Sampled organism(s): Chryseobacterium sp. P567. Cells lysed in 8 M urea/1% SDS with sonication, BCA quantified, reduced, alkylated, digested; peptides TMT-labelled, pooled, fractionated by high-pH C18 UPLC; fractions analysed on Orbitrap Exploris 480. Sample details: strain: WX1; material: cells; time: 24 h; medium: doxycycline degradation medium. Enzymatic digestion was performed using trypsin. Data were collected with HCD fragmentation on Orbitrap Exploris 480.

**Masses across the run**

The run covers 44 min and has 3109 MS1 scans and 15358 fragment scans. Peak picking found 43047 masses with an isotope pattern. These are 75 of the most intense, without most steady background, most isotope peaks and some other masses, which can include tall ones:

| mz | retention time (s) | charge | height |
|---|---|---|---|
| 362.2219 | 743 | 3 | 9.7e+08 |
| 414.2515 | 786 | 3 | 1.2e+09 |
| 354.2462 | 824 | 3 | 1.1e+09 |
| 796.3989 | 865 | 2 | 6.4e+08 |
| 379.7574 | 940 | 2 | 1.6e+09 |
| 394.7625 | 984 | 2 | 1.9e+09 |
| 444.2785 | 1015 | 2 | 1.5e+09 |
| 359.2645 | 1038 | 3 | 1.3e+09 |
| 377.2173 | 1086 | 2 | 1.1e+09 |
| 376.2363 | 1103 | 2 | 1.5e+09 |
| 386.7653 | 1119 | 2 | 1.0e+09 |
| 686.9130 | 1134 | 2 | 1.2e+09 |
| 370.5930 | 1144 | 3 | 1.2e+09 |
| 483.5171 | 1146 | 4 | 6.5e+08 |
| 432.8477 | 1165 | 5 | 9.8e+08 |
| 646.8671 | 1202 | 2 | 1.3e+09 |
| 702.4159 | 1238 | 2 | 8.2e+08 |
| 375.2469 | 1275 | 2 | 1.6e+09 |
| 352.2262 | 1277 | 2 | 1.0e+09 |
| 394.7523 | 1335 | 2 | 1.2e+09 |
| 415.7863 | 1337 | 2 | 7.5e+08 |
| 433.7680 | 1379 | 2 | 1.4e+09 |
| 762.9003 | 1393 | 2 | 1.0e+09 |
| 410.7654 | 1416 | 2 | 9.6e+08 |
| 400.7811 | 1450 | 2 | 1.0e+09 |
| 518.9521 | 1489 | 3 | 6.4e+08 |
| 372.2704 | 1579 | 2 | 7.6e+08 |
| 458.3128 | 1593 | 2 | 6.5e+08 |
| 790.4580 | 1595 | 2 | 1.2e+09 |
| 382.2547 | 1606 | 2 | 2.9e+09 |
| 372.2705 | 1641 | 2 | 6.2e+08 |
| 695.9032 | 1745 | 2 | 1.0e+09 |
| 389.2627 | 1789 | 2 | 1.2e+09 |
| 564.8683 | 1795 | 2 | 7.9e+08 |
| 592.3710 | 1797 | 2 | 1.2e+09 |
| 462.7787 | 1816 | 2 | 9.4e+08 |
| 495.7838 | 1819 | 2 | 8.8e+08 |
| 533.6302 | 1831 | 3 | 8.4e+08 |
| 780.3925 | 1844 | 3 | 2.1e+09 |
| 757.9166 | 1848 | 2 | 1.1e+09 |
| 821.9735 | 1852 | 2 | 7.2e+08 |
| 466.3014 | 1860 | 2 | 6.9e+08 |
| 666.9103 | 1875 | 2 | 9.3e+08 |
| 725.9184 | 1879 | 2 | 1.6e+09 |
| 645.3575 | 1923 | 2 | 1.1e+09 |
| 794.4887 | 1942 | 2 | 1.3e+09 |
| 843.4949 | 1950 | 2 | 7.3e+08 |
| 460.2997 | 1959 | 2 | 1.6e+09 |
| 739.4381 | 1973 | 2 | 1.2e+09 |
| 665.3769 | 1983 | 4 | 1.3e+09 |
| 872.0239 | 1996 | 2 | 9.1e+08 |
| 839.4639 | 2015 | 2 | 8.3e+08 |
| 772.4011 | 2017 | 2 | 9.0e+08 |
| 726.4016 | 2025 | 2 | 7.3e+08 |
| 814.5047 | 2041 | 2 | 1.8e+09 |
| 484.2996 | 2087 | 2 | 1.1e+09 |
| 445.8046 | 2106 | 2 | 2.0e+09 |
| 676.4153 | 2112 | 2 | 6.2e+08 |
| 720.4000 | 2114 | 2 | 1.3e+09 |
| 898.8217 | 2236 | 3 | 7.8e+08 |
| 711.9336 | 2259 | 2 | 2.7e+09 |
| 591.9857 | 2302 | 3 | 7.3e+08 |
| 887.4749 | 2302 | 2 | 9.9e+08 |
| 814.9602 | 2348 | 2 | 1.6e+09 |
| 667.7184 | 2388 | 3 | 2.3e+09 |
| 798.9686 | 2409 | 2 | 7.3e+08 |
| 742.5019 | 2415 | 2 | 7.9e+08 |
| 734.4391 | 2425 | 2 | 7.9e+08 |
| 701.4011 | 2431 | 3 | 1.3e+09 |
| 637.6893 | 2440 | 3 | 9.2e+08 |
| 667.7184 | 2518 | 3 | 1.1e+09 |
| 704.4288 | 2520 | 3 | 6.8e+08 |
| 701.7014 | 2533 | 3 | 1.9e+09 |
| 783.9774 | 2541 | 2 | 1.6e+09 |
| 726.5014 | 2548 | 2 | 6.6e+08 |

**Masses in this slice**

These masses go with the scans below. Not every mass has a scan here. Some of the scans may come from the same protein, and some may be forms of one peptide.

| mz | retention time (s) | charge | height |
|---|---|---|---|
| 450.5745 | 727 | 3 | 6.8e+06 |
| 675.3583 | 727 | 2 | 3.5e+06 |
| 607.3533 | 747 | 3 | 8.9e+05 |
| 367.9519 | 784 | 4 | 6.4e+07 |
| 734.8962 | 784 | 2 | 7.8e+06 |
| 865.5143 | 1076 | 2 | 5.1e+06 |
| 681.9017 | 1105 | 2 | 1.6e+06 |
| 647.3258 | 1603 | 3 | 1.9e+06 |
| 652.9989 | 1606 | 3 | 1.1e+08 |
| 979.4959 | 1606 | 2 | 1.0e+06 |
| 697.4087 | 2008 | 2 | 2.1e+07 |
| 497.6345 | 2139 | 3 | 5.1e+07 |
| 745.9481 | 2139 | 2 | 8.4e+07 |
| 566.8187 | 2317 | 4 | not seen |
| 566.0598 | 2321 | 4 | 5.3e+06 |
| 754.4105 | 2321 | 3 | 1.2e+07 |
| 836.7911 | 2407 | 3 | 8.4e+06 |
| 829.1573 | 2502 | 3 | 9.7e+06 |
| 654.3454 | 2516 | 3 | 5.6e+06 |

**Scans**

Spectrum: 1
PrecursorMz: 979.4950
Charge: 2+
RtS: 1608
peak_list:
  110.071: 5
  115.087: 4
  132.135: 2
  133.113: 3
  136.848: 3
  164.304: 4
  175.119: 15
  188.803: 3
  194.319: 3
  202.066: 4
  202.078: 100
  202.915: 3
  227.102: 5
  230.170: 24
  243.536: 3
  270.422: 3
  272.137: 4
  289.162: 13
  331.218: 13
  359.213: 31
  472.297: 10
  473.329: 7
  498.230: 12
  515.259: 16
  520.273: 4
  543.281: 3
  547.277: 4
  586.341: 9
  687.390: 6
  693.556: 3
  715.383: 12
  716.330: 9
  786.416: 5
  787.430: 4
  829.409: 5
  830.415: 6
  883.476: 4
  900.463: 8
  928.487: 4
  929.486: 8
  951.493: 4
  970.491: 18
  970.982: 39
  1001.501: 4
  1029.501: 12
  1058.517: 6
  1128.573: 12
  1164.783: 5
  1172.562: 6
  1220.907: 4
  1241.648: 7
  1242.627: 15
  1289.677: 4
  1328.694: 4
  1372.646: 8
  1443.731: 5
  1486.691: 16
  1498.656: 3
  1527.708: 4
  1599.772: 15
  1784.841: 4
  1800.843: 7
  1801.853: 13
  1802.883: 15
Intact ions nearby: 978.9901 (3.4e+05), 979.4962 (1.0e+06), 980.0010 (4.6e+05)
Leading candidate: (tmt)-ELNEANEVLSNPENR isolated at M+1 95%
From: J domain-containing protein (EU348_04165, A0A411DJ72, Chryseobacterium indologenes)
Interpreted peaks: 175.119 = y1, 230.170 = cleaved tag, 272.137 = y2-NH3, 289.162 = y2, 331.218 = a1, 359.213 = b1, 472.297 = b2, 498.230 = y4-NH3, 515.259 = y4, 586.341 = b3, 687.390 = a4, 715.383 = b4, 716.330 = y6, 786.416 = b5, 829.409 = y7, 830.415 = y7 13C, 900.463 = b6, 928.487 = y8, 929.486 = y8 13C, 970.491 = prec-NH3++, 1029.501 = b7, 1128.573 = b8, 1241.648 = b9, 1328.694 = b10

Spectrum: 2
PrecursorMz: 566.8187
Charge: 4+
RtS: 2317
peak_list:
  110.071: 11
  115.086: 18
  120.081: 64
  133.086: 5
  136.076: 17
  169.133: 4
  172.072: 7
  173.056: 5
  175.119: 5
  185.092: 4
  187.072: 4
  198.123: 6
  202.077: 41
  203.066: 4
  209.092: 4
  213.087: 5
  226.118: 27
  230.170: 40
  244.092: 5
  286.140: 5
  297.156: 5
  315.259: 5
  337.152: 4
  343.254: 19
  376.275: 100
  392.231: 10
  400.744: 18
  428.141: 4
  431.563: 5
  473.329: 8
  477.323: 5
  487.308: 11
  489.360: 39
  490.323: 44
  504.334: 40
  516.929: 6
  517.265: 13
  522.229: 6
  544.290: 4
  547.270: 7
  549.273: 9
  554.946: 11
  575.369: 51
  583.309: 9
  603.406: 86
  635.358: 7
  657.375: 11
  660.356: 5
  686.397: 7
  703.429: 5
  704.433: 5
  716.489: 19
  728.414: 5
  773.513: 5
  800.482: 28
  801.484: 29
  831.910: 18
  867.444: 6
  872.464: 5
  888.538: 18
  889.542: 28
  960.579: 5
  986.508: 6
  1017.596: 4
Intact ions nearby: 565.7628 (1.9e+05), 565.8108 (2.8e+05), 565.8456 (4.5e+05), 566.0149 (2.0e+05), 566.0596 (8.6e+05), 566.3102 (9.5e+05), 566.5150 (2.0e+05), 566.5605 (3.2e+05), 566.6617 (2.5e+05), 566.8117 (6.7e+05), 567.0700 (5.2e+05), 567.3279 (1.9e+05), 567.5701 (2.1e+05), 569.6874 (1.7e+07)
Leading candidate: (tmt)-LFLIGDAGNSDEPQAQK(tmt) isolated at M+3 85% or (tmt)-LFLIGDAGN(deam)SDEPQAQK(tmt) isolated at M+2 5%
The extra dalton could be deamidation or an isotope peak.
From: Metallophosphoesterase (EU348_14125, A0A411DPF9, Chryseobacterium indologenes)
Interpreted peaks (best match): 120.081 = F immonium, 172.072 = int GN, 173.056 = int GD, 187.072 = int DA, 198.123 = int PQ-CO, 203.066 = int SD, 226.118 = int PQ, 230.170 = cleaved tag, 244.092 = int GDA, 286.140 = int IGD, 297.156 = int PQA, 315.259 = a1, 343.254 = b1, 376.275 = y1, 392.231 = y5-NH3++, 400.744 = y5++, 487.308 = y2-NH3, 490.323 = b2, 504.334 = y2, 575.369 = y3, 603.406 = b3, 686.397 = y4-NH3, 703.429 = y4, 704.433 = y4 13C, 716.489 = b4, 773.513 = b5, 800.482 = y5, 801.484 = y5 13C, 888.538 = b6, 889.542 = b6 13C

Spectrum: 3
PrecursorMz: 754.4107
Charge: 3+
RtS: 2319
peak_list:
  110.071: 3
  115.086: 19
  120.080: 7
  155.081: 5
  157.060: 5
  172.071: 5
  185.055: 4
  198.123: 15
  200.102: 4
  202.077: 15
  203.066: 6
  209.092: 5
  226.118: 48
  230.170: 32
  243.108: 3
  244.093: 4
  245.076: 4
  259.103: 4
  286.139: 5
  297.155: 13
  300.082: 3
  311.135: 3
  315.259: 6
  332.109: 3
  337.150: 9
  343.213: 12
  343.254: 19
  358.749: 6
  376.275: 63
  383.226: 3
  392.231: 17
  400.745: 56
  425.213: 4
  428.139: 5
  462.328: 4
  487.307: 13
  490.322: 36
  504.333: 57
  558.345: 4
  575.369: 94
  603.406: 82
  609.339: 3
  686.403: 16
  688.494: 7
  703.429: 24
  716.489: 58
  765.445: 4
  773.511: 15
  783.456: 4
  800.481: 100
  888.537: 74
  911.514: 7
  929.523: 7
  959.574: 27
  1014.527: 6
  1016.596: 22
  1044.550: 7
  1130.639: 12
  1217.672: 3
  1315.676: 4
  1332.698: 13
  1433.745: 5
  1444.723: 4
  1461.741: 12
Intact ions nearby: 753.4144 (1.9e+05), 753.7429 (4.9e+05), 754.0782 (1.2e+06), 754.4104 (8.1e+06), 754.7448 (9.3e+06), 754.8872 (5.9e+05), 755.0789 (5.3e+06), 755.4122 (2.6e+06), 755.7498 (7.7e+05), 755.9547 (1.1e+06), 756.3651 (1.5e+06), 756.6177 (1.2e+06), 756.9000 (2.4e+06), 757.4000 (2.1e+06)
Leading candidate: (tmt)-LFLIGDAGNSDEPQAQK(tmt) 99%
From: Metallophosphoesterase (EU348_14125, A0A411DPF9, Chryseobacterium indologenes)
Interpreted peaks: 120.080 = F immonium, 172.071 = int GN, 185.055 = int SD-H2O, 198.123 = int PQ-CO, 200.102 = int QA, 203.066 = int SD, 226.118 = int PQ, 230.170 = cleaved tag, 243.108 = int AGN, 244.093 = int GDA, 245.076 = int DE, 259.103 = int GNS, 286.139 = int IGD, 297.155 = int PQA, 315.259 = a1, 332.109 = int SDE, 343.254 = b1, 376.275 = y1, 392.231 = y5-NH3++, 400.745 = y5++, 425.213 = int PQAQ, 462.328 = a2, 487.307 = y2-NH3, 490.322 = b2, 504.333 = y2, 558.345 = y3-NH3, 575.369 = y3, 603.406 = b3, 686.403 = y4-NH3, 688.494 = a4, 703.429 = y4, 716.489 = b4, 773.511 = b5, 783.456 = y5-NH3, 800.481 = y5, 888.537 = b6, 911.514 = y6-H2O, 929.523 = y6, 959.574 = b7, 1016.596 = b8, 1044.550 = y7, 1130.639 = b9, 1217.672 = b10, 1315.676 = b11-NH3, 1332.698 = b11, 1433.745 = a12, 1444.723 = b12-NH3, 1461.741 = b12

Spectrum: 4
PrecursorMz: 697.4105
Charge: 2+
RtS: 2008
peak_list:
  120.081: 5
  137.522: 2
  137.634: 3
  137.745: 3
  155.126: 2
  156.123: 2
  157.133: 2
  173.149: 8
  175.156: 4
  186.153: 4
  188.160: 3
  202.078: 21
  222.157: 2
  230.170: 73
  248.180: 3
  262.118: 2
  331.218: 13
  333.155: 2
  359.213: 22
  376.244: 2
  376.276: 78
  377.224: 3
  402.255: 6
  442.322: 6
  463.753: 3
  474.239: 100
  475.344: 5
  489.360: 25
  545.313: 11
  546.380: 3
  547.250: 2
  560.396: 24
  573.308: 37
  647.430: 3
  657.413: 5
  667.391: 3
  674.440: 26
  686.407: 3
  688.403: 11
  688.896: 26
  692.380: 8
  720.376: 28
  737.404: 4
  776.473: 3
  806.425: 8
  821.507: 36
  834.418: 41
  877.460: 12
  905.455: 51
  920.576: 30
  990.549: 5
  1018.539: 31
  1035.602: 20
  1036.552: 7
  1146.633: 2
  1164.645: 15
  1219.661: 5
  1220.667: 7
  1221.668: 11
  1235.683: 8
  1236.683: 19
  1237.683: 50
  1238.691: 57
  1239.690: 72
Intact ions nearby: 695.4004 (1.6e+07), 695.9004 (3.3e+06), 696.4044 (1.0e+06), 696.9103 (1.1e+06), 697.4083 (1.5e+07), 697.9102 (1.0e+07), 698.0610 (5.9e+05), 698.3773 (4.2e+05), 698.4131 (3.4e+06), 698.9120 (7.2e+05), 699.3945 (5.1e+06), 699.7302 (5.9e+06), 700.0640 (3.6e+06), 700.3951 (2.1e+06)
Leading candidate: (tmt)-EDVFNAIK(tmt) 99%
From: DUF1572 domain-containing protein (EU348_01275, A0A411DHK4, Chryseobacterium indologenes)
Interpreted peaks: 120.081 = F immonium, 230.170 = cleaved tag, 262.118 = int FN, 331.218 = a1, 333.155 = int FNA, 359.213 = b1, 376.276 = y1, 474.239 = b2, 489.360 = y2, 545.313 = a3, 560.396 = y3, 573.308 = b3, 657.413 = y4-NH3, 674.440 = y4, 688.403 = prec-H2O++, 688.896 = prec-NH3++, 692.380 = a4, 720.376 = b4, 806.425 = a5, 821.507 = y5, 834.418 = b5, 877.460 = a6, 905.455 = b6, 920.576 = y6, 990.549 = a7, 1018.539 = b7, 1035.602 = y7

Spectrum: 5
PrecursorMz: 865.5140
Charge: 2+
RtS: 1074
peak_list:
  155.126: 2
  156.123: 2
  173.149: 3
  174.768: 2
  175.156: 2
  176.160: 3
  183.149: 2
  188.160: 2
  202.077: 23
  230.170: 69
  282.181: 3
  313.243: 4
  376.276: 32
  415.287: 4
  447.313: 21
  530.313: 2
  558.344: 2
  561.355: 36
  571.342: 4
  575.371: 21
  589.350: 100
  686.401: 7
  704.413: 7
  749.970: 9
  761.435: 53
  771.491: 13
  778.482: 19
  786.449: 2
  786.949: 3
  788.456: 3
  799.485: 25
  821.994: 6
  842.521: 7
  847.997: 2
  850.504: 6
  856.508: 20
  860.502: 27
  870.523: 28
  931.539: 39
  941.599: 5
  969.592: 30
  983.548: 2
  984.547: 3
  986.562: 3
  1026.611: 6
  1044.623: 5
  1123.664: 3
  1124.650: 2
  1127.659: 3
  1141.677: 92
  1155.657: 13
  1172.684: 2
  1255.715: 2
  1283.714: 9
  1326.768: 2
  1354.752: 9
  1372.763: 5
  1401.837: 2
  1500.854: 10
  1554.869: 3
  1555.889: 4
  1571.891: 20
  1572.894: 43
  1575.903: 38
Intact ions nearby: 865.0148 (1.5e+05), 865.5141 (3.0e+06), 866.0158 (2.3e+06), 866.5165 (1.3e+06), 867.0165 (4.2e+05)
Leading candidate: SSGK(tmt)PIAVGEQAK(tmt) 99%
From: Cell shape-determining protein MreB (mreB, A0A1Z3W6U4, Chryseobacterium indologenes)
Interpreted peaks: 230.170 = cleaved tag, 282.181 = int PIA, 376.276 = y1, 415.287 = int GK(tmt), 447.313 = y2, 558.344 = y3-NH3, 561.355 = a4, 571.342 = y9++, 575.371 = y3, 589.350 = b4, 686.401 = b5, 704.413 = y4, 749.970 = y10++, 761.435 = y5, 771.491 = a6, 778.482 = y11++, 799.485 = b6, 821.994 = y12++, 856.508 = prec-H2O++, 860.502 = y6, 870.523 = b7, 931.539 = y7, 941.599 = a8, 969.592 = b8, 1026.611 = b9, 1044.623 = y8, 1123.664 = y9-H2O, 1124.650 = y9-NH3, 1127.659 = a10, 1141.677 = y9, 1155.657 = b10, 1255.715 = a11, 1283.714 = b11, 1354.752 = b12

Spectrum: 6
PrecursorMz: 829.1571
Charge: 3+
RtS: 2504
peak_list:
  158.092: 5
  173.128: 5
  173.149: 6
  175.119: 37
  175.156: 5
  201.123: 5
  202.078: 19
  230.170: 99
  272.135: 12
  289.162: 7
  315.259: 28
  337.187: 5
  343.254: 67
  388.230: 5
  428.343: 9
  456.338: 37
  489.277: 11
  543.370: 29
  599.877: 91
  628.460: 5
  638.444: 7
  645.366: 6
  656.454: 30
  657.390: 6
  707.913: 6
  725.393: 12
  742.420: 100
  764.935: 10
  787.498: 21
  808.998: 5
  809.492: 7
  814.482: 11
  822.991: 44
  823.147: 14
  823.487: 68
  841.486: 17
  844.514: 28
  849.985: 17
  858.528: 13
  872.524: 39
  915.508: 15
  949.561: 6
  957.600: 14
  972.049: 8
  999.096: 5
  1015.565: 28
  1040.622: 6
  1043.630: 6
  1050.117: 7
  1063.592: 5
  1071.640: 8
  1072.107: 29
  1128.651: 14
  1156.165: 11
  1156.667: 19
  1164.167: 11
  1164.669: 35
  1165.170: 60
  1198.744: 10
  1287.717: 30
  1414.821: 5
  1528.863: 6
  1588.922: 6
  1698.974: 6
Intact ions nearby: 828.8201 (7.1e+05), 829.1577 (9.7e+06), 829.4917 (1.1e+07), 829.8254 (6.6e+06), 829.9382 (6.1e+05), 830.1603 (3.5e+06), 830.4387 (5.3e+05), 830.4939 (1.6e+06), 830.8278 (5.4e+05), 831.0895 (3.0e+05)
Leading candidate: (tmt)-LISLMGLNTDK(tmt)VPGVTVNR 99%
From: acetyl-CoA C-acyltransferase (EU348_21945, A0A411DTI6, Chryseobacterium indologenes)
Interpreted peaks: 158.092 = y1-NH3, 173.128 = int IS-CO, 175.119 = y1, 201.123 = int IS, 230.170 = cleaved tag, 272.135 = y2-NH3, 289.162 = y2, 315.259 = a1, 343.254 = b1, 388.230 = y3, 428.343 = a2, 456.338 = b2, 489.277 = y4, 543.370 = b3, 599.877 = y9++, 628.460 = a4, 638.444 = b4-H2O, 645.366 = y6, 656.454 = b4, 657.390 = y10++, 707.913 = y11++, 725.393 = y7-NH3, 742.420 = y7, 764.935 = y12++, 787.498 = b5, 814.482 = b11-NH3++, 822.991 = b11++, 823.147 = prec-H2O+++, 823.487 = prec-NH3+++, 841.486 = y8, 844.514 = b6, 849.985 = y14++, 872.524 = b12++, 915.508 = y15++, 949.561 = b14++, 957.600 = b7, 972.049 = y16++, 999.096 = b15++, 1015.565 = y17++, 1040.622 = b16-H2O++, 1063.592 = y18-NH3++, 1071.640 = b8, 1072.107 = y18++, 1156.165 = b18++, 1156.667 = b18++ 13C, 1198.744 = y9, 1287.717 = b10, 1414.821 = y11, 1528.863 = y12, 1698.974 = y14

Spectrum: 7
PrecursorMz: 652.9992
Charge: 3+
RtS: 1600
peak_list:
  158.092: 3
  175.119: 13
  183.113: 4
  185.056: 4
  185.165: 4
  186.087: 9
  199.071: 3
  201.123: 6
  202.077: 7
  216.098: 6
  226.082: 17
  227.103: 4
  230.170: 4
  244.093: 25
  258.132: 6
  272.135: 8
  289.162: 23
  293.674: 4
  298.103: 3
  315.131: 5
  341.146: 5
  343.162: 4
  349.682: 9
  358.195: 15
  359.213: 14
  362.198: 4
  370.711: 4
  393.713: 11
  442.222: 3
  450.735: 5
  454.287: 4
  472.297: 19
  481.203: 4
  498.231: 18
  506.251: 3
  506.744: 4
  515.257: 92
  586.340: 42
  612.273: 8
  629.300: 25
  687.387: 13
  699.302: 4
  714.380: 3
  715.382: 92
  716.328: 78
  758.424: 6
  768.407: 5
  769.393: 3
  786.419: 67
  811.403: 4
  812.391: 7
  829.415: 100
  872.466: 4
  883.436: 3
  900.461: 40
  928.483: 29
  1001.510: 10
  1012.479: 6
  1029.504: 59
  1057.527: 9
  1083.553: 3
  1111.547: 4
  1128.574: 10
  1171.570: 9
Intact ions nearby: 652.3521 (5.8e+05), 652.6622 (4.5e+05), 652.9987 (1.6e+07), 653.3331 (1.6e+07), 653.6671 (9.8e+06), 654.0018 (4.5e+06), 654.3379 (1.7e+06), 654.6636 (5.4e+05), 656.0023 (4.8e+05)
Leading candidate: (tmt)-ELNEANEVLSNPENR 99%
From: J domain-containing protein (EU348_04165, A0A411DJ72, Chryseobacterium indologenes)
Interpreted peaks: 158.092 = y1-NH3, 175.119 = y1, 183.113 = int LS-H2O, 186.087 = int AN, 201.123 = int LS, 216.098 = int NE-CO, 226.082 = int NE-H2O, 227.103 = int PE, 230.170 = cleaved tag, 244.093 = int NE, 258.132 = y4++, 272.135 = y2-NH3, 289.162 = y2, 315.131 = int NEA, 341.146 = int NPE, 343.162 = int NEV, 359.213 = b1, 454.287 = b2-H2O, 472.297 = b2, 498.231 = y4-NH3, 515.257 = y4, 586.340 = b3, 612.273 = y5-NH3, 629.300 = y5, 687.387 = a4, 699.302 = y6-NH3, 715.382 = b4, 716.328 = y6, 758.424 = a5, 768.407 = b5-H2O, 769.393 = b5-NH3, 786.419 = b5, 811.403 = y7-H2O, 812.391 = y7-NH3, 829.415 = y7, 872.466 = a6, 883.436 = b6-NH3, 900.461 = b6, 928.483 = y8, 1001.510 = a7, 1012.479 = b7-NH3, 1029.504 = b7, 1057.527 = y9, 1111.547 = b8-NH3, 1128.574 = b8, 1171.570 = y10

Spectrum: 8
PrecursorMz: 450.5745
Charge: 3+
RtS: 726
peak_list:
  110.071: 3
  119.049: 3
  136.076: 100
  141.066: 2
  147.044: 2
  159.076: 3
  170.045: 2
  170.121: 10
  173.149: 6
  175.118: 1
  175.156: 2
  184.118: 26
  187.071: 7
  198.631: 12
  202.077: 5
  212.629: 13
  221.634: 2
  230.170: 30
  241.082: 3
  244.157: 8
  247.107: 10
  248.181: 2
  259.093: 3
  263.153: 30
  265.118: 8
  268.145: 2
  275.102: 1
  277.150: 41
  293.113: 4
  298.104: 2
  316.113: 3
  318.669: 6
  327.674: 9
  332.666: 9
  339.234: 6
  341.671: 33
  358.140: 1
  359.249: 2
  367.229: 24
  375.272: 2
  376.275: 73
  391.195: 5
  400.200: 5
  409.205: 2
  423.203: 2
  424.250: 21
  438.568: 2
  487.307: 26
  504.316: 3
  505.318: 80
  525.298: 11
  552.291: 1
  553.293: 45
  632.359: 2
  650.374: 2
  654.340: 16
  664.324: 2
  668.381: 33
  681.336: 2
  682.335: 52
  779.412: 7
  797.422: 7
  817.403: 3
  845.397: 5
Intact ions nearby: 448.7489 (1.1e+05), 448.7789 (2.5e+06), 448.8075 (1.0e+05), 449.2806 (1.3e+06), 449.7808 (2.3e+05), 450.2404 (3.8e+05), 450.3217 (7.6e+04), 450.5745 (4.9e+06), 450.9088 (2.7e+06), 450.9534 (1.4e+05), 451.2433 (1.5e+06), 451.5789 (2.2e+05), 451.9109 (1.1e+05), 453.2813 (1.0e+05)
Leading candidate: (tmt)-HGEEYEK(tmt) 99%
From: J domain-containing protein (EU348_04165, A0A411DJ72, Chryseobacterium indologenes)
Interpreted peaks: 110.071 = H immonium, 136.076 = Y immonium, 159.076 = int GE-CO, 184.118 = b1++, 187.071 = int GE, 212.629 = b2++, 230.170 = cleaved tag, 241.082 = int EE-H2O, 244.157 = y2-H2O++, 259.093 = int EE, 265.118 = int EY-CO, 268.145 = b3-H2O++, 275.102 = int EY-H2O, 277.150 = b3++, 293.113 = int EY, 298.104 = int GEE-H2O, 316.113 = int GEE, 332.666 = b4-H2O++, 339.234 = a1, 341.671 = b4++, 359.249 = y1-NH3, 367.229 = b1, 376.275 = y1, 423.203 = b5++, 424.250 = b2, 487.307 = y2-H2O, 505.318 = y2, 525.298 = a3, 553.293 = b3, 650.374 = y3-H2O, 654.340 = a4, 664.324 = b4-H2O, 668.381 = y3, 682.335 = b4, 779.412 = y4-H2O, 797.422 = y4, 817.403 = a5, 845.397 = b5

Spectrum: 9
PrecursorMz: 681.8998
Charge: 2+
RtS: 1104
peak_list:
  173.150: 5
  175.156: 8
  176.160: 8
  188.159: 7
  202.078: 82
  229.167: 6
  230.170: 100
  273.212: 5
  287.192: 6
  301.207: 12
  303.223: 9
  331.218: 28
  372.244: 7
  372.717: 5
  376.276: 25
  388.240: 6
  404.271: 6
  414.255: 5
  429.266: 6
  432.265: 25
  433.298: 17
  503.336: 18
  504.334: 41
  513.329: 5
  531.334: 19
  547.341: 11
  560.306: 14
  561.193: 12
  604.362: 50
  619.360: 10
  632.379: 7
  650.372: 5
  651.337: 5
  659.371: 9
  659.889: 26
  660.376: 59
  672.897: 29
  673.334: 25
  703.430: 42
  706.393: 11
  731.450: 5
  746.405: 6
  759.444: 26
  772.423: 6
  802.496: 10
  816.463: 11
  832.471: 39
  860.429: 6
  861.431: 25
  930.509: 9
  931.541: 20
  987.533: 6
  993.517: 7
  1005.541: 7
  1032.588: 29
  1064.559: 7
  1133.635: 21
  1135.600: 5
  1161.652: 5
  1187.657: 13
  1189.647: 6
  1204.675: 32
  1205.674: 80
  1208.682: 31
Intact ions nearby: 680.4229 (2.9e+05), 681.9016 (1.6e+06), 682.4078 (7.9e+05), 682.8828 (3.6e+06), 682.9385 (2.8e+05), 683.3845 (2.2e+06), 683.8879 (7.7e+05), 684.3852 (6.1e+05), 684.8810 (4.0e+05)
Leading candidate: (tmt)-TTVEVGNGK(tmt) 99%
From: a variant or close relative of Phenylalanine--tRNA ligase beta subunit (pheT, A0A411DMG8, Chryseobacterium indologenes)
Interpreted peaks: 230.170 = cleaved tag, 303.223 = a1, 331.218 = b1, 376.276 = y1, 404.271 = a2, 414.255 = b2-H2O, 432.265 = b2, 433.298 = y2, 503.336 = a3, 531.334 = b3, 547.341 = y3, 604.362 = y4, 632.379 = a4, 660.376 = b4, 672.897 = prec-H2O++, 703.430 = y5, 731.450 = a5, 759.444 = b5, 816.463 = b6, 832.471 = y6, 930.509 = b7, 931.541 = y7, 987.533 = b8, 1032.588 = y8

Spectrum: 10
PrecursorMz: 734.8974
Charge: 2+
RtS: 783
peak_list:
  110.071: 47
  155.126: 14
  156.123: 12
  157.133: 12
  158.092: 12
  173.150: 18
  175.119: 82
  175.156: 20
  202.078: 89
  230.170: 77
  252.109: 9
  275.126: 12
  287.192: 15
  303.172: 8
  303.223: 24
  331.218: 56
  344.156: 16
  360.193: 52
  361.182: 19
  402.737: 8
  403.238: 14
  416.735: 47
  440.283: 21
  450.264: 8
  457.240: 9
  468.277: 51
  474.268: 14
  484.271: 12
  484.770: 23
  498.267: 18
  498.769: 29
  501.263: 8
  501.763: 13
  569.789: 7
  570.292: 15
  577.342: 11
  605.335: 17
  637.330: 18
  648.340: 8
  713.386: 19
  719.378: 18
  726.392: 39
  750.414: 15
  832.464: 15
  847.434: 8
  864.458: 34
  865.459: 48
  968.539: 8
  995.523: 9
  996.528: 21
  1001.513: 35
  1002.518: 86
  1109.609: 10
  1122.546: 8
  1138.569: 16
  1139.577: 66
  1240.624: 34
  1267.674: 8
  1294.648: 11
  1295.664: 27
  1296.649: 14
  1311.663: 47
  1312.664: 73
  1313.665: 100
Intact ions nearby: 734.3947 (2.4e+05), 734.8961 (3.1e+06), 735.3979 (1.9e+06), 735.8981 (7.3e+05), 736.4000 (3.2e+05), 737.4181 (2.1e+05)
Leading candidate: (tmt)-THHNLYIGER 99%
From: Cell shape-determining protein MreB (mreB, A0A1Z3W6U4, Chryseobacterium indologenes)
Interpreted peaks: 110.071 = H immonium, 158.092 = y1-NH3, 175.119 = y1, 230.170 = cleaved tag, 303.223 = a1, 331.218 = b1, 344.156 = y3-NH3, 361.182 = y3, 416.735 = b5++, 440.283 = a2, 450.264 = b2-H2O, 457.240 = y4-NH3, 468.277 = b2, 474.268 = y4, 498.267 = b6++, 501.263 = y8++, 569.789 = y9++, 577.342 = a3, 605.335 = b3, 637.330 = y5, 719.378 = b4, 750.414 = y6, 832.464 = b5, 847.434 = y7-NH3, 864.458 = y7, 995.523 = b6, 1001.513 = y8, 1138.569 = y9

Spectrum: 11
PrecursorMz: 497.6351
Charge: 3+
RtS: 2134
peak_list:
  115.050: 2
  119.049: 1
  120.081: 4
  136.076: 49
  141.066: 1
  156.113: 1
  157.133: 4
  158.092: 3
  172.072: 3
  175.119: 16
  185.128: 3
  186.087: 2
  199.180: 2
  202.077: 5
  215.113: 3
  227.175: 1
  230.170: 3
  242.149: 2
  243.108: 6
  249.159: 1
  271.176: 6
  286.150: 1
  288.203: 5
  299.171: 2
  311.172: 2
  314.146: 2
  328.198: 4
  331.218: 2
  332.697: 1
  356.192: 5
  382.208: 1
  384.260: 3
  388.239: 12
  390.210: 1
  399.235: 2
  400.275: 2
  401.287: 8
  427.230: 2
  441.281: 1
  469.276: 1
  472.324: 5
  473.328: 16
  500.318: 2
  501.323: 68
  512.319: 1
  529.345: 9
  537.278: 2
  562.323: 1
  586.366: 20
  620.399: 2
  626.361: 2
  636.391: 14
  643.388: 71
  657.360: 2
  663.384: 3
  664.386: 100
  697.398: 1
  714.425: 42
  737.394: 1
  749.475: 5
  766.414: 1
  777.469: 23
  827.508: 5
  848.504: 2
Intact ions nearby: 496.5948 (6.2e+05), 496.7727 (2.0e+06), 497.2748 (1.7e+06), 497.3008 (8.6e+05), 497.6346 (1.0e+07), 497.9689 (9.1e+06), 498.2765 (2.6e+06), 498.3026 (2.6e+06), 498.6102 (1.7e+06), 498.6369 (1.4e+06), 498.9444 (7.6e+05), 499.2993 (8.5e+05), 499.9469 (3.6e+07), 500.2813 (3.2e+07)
Leading candidate: (tmt)-TGIYLAGGGALLR 99%
From: Cell shape-determining protein MreB (mreB, A0A1Z3W6U4, Chryseobacterium indologenes)
Interpreted peaks: 115.050 = int GG, 136.076 = Y immonium, 157.133 = int LA-CO, 158.092 = y1-NH3, 172.072 = int GGG, 175.119 = y1, 185.128 = int LA, 186.087 = int AGG, 199.180 = int LL-CO, 227.175 = int LL, 230.170 = cleaved tag, 242.149 = int LAG, 243.108 = int AGGG, 271.176 = y2-NH3, 288.203 = y2, 299.171 = int LAGG, 331.218 = b1, 384.260 = y3-NH3, 388.239 = b2, 401.287 = y3, 472.324 = y4, 473.328 = a3, 501.323 = b3, 512.319 = y5-NH3, 529.345 = y5, 586.366 = y6, 626.361 = y7-NH3, 636.391 = a4, 643.388 = y7, 664.386 = b4, 697.398 = y8-NH3, 714.425 = y8, 749.475 = a5, 777.469 = b5, 827.508 = y9, 848.504 = b6

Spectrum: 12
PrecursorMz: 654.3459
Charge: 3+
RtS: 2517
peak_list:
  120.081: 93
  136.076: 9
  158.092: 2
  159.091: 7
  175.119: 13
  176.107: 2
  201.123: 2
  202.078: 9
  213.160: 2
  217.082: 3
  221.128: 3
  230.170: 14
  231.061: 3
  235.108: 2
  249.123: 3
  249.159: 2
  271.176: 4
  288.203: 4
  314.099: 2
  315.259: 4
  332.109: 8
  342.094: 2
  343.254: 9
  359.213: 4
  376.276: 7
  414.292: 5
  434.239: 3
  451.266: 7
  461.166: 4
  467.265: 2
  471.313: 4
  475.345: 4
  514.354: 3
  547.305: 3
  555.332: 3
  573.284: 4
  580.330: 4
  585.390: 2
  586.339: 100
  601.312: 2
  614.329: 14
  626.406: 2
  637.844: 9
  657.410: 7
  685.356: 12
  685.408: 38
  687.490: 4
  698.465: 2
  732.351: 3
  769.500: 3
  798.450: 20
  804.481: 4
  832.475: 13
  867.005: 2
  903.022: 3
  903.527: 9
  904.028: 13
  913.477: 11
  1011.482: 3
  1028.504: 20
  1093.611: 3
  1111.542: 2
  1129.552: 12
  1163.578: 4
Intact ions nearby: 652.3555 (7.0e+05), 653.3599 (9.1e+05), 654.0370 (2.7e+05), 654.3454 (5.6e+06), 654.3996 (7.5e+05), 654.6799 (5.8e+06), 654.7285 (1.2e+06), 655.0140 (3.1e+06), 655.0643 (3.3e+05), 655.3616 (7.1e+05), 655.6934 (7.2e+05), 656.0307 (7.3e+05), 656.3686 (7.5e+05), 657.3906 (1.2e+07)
Leading candidate: (tmt)-IAGDVFTN(deam)DIAYYLR 99%
From: Cell shape-determining protein MreB (mreB, A0A1Z3W6U4, Chryseobacterium indologenes)
Interpreted peaks: 120.081 = F immonium, 136.076 = Y immonium, 158.092 = y1-NH3, 175.119 = y1, 217.082 = int TN(deam), 221.128 = int FT-CO, 230.170 = cleaved tag, 231.061 = int N(deam)D, 235.108 = int AY, 249.123 = int FT, 271.176 = y2-NH3, 288.203 = y2, 314.099 = int TN(deam)D-H2O, 315.259 = a1, 332.109 = int TN(deam)D, 343.254 = b1, 414.292 = b2, 434.239 = y3-NH3, 451.266 = y3, 471.313 = b3, 586.339 = b4, 614.329 = y4, 657.410 = a5, 685.408 = b5, 798.450 = y6, 804.481 = a6, 832.475 = b6, 913.477 = y7, 1011.482 = y8-NH3, 1028.504 = y8, 1111.542 = y9-H2O, 1129.552 = y9, 1163.578 = b9

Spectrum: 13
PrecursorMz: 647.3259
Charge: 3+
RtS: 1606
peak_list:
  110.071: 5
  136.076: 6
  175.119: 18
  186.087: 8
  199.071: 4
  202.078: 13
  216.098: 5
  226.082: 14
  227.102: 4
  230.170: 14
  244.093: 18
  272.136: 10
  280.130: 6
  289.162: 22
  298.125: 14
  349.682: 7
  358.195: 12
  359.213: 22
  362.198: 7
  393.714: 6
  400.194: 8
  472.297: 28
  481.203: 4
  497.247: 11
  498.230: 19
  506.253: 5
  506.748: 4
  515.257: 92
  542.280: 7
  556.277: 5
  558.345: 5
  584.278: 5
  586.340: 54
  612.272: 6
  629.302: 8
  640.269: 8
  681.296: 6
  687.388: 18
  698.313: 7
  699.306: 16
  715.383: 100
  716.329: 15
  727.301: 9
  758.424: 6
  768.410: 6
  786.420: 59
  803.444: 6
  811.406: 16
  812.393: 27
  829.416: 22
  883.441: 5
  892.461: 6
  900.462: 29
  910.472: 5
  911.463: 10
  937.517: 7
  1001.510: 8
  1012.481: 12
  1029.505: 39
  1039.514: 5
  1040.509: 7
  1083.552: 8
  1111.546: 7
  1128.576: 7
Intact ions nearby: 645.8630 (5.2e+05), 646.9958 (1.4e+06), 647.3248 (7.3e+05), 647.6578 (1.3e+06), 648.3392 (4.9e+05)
Leading candidate: unassigned

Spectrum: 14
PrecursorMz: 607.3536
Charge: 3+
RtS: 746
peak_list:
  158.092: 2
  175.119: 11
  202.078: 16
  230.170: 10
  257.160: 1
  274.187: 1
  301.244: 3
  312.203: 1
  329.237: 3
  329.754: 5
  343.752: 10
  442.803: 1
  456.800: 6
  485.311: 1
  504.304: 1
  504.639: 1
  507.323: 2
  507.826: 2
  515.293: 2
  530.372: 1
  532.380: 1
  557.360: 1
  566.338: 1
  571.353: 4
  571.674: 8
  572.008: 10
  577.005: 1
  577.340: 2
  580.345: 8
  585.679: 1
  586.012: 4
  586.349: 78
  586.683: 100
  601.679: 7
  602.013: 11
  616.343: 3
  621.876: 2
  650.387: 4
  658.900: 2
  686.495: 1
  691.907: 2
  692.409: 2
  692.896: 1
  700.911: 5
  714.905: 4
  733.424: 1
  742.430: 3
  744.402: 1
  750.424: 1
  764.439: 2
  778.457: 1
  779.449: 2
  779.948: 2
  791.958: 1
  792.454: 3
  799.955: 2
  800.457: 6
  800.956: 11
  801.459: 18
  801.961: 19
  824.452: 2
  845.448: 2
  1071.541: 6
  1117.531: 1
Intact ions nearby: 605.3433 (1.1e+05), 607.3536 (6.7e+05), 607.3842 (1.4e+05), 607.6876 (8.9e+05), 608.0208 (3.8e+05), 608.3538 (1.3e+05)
Leading candidate: (tmt)-VK(tmt)PETQNGMTVR isolated at M+2 65% or none of these 35%
From: a variant or close relative of J domain-containing protein (EU348_04165, A0A411DJ72, Chryseobacterium indologenes), if the peptide is right
Interpreted peaks: 158.092 = y1-NH3, 175.119 = y1, 230.170 = cleaved tag, 257.160 = y2-NH3, 274.187 = y2, 301.244 = a1, 329.237 = b1, 343.752 = b2++, 456.800 = b4++, 507.323 = b5++, 507.826 = b5++ 13C, 571.353 = b6++, 686.495 = b2

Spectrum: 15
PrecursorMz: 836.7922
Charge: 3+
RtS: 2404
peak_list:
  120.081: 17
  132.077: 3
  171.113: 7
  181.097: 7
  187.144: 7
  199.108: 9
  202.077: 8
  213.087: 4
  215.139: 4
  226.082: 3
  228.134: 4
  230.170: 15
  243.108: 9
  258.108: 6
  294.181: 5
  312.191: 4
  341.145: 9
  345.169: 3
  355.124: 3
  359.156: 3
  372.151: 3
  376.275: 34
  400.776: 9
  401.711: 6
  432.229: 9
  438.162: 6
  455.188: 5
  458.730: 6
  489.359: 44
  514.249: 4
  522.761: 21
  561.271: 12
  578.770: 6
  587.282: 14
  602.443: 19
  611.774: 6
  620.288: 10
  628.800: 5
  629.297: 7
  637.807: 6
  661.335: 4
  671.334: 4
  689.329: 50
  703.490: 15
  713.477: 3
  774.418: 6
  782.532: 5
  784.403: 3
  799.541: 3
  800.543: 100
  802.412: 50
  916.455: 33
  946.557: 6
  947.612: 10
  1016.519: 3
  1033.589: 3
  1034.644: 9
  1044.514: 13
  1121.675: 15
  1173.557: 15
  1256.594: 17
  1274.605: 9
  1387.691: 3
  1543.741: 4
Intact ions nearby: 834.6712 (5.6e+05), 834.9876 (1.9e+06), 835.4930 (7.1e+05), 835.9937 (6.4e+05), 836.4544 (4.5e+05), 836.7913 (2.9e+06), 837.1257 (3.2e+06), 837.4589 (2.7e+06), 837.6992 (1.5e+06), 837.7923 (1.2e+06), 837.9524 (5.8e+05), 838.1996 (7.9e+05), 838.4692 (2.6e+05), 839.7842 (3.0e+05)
Leading candidate: (tmt)-SDEQLNQETISSFPTILK(tmt) 99%
From: DUF1572 domain-containing protein (EU348_01275, A0A411DHK4, Chryseobacterium indologenes)
Interpreted peaks: 120.081 = F immonium, 171.113 = int PT-CO, 181.097 = int PT-H2O, 187.144 = int TI-CO, 199.108 = int PT, 215.139 = int TI, 228.134 = int LN, 230.170 = cleaved tag, 243.108 = int NQ, 258.108 = int EQ, 294.181 = int PTI-H2O, 312.191 = int PTI, 341.145 = int QET-H2O, 359.156 = int QET, 372.151 = int NQE, 376.275 = y1, 400.776 = y5++, 432.229 = b2, 489.359 = y2, 561.271 = b3, 602.443 = y3, 661.335 = a4, 689.329 = b4, 703.490 = y4, 774.418 = a5, 782.532 = y5-H2O, 784.403 = b5-H2O, 800.543 = y5, 802.412 = b5, 916.455 = b6, 947.612 = y6, 1016.519 = a7, 1034.644 = y7, 1044.514 = b7, 1121.675 = y8, 1173.557 = b8, 1256.594 = b9-H2O, 1274.605 = b9, 1387.691 = b10, 1543.741 = b12-H2O

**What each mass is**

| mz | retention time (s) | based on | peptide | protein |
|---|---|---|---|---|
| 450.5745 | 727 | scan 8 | (tmt)-HGEEYEK(tmt) | J domain-containing protein (A0A411DJ72) |
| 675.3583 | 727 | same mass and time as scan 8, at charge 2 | (tmt)-HGEEYEK(tmt) | J domain-containing protein (A0A411DJ72) |
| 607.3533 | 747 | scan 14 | (tmt)-VK(tmt)PETQNGMTVR isolated at M+2 (uncertain) | a variant or close relative of J domain-containing protein (A0A411DJ72), if the peptide is right |
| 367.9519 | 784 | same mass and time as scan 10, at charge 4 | (tmt)-THHNLYIGER | mreB |
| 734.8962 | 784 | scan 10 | (tmt)-THHNLYIGER | mreB |
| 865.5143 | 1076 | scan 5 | SSGK(tmt)PIAVGEQAK(tmt) | mreB |
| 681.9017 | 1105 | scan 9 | (tmt)-TTVEVGNGK(tmt) | a variant or close relative of pheT |
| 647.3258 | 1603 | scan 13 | unassigned | - |
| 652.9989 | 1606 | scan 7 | (tmt)-ELNEANEVLSNPENR | J domain-containing protein (A0A411DJ72) |
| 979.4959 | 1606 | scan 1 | (tmt)-ELNEANEVLSNPENR isolated at M+1 | J domain-containing protein (A0A411DJ72) |
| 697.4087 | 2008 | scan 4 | (tmt)-EDVFNAIK(tmt) | DUF1572 domain-containing protein (A0A411DHK4) |
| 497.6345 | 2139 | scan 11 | (tmt)-TGIYLAGGGALLR | mreB |
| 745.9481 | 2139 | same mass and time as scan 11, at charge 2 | (tmt)-TGIYLAGGGALLR | mreB |
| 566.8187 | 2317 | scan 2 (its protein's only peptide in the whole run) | (tmt)-LFLIGDAGNSDEPQAQK(tmt) isolated at M+3 | Metallophosphoesterase (A0A411DPF9) (rests on one peptide) |
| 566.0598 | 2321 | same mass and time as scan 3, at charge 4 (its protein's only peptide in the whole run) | (tmt)-LFLIGDAGNSDEPQAQK(tmt) | Metallophosphoesterase (A0A411DPF9) (rests on one peptide) |
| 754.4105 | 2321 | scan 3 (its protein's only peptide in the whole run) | (tmt)-LFLIGDAGNSDEPQAQK(tmt) | Metallophosphoesterase (A0A411DPF9) (rests on one peptide) |
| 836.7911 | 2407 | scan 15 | (tmt)-SDEQLNQETISSFPTILK(tmt) | DUF1572 domain-containing protein (A0A411DHK4) |
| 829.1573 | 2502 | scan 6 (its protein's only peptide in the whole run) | (tmt)-LISLMGLNTDK(tmt)VPGVTVNR | acetyl-CoA C-acyltransferase (A0A411DTI6) (rests on one peptide) |
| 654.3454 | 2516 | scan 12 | (tmt)-IAGDVFTN(deam)DIAYYLR | mreB |

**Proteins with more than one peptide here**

- Scans 1, 7 and 8: 2 peptides of J domain-containing protein (EU348_04165, A0A411DJ72, Chryseobacterium indologenes). These scans cover residues 49-63 and 75-81 of its 304 residues. Scan 14 may belong here too.
- Scans 4 and 15: 2 peptides of DUF1572 domain-containing protein (EU348_01275, A0A411DHK4, Chryseobacterium indologenes). These scans cover residues 29-46 and 80-87 of its 167 residues.
- Scans 5, 10, 11 and 12: 4 peptides of Cell shape-determining protein MreB (mreB, A0A1Z3W6U4, Chryseobacterium indologenes). These scans cover residues 41-53, 184-208 and 286-298 of its 341 residues.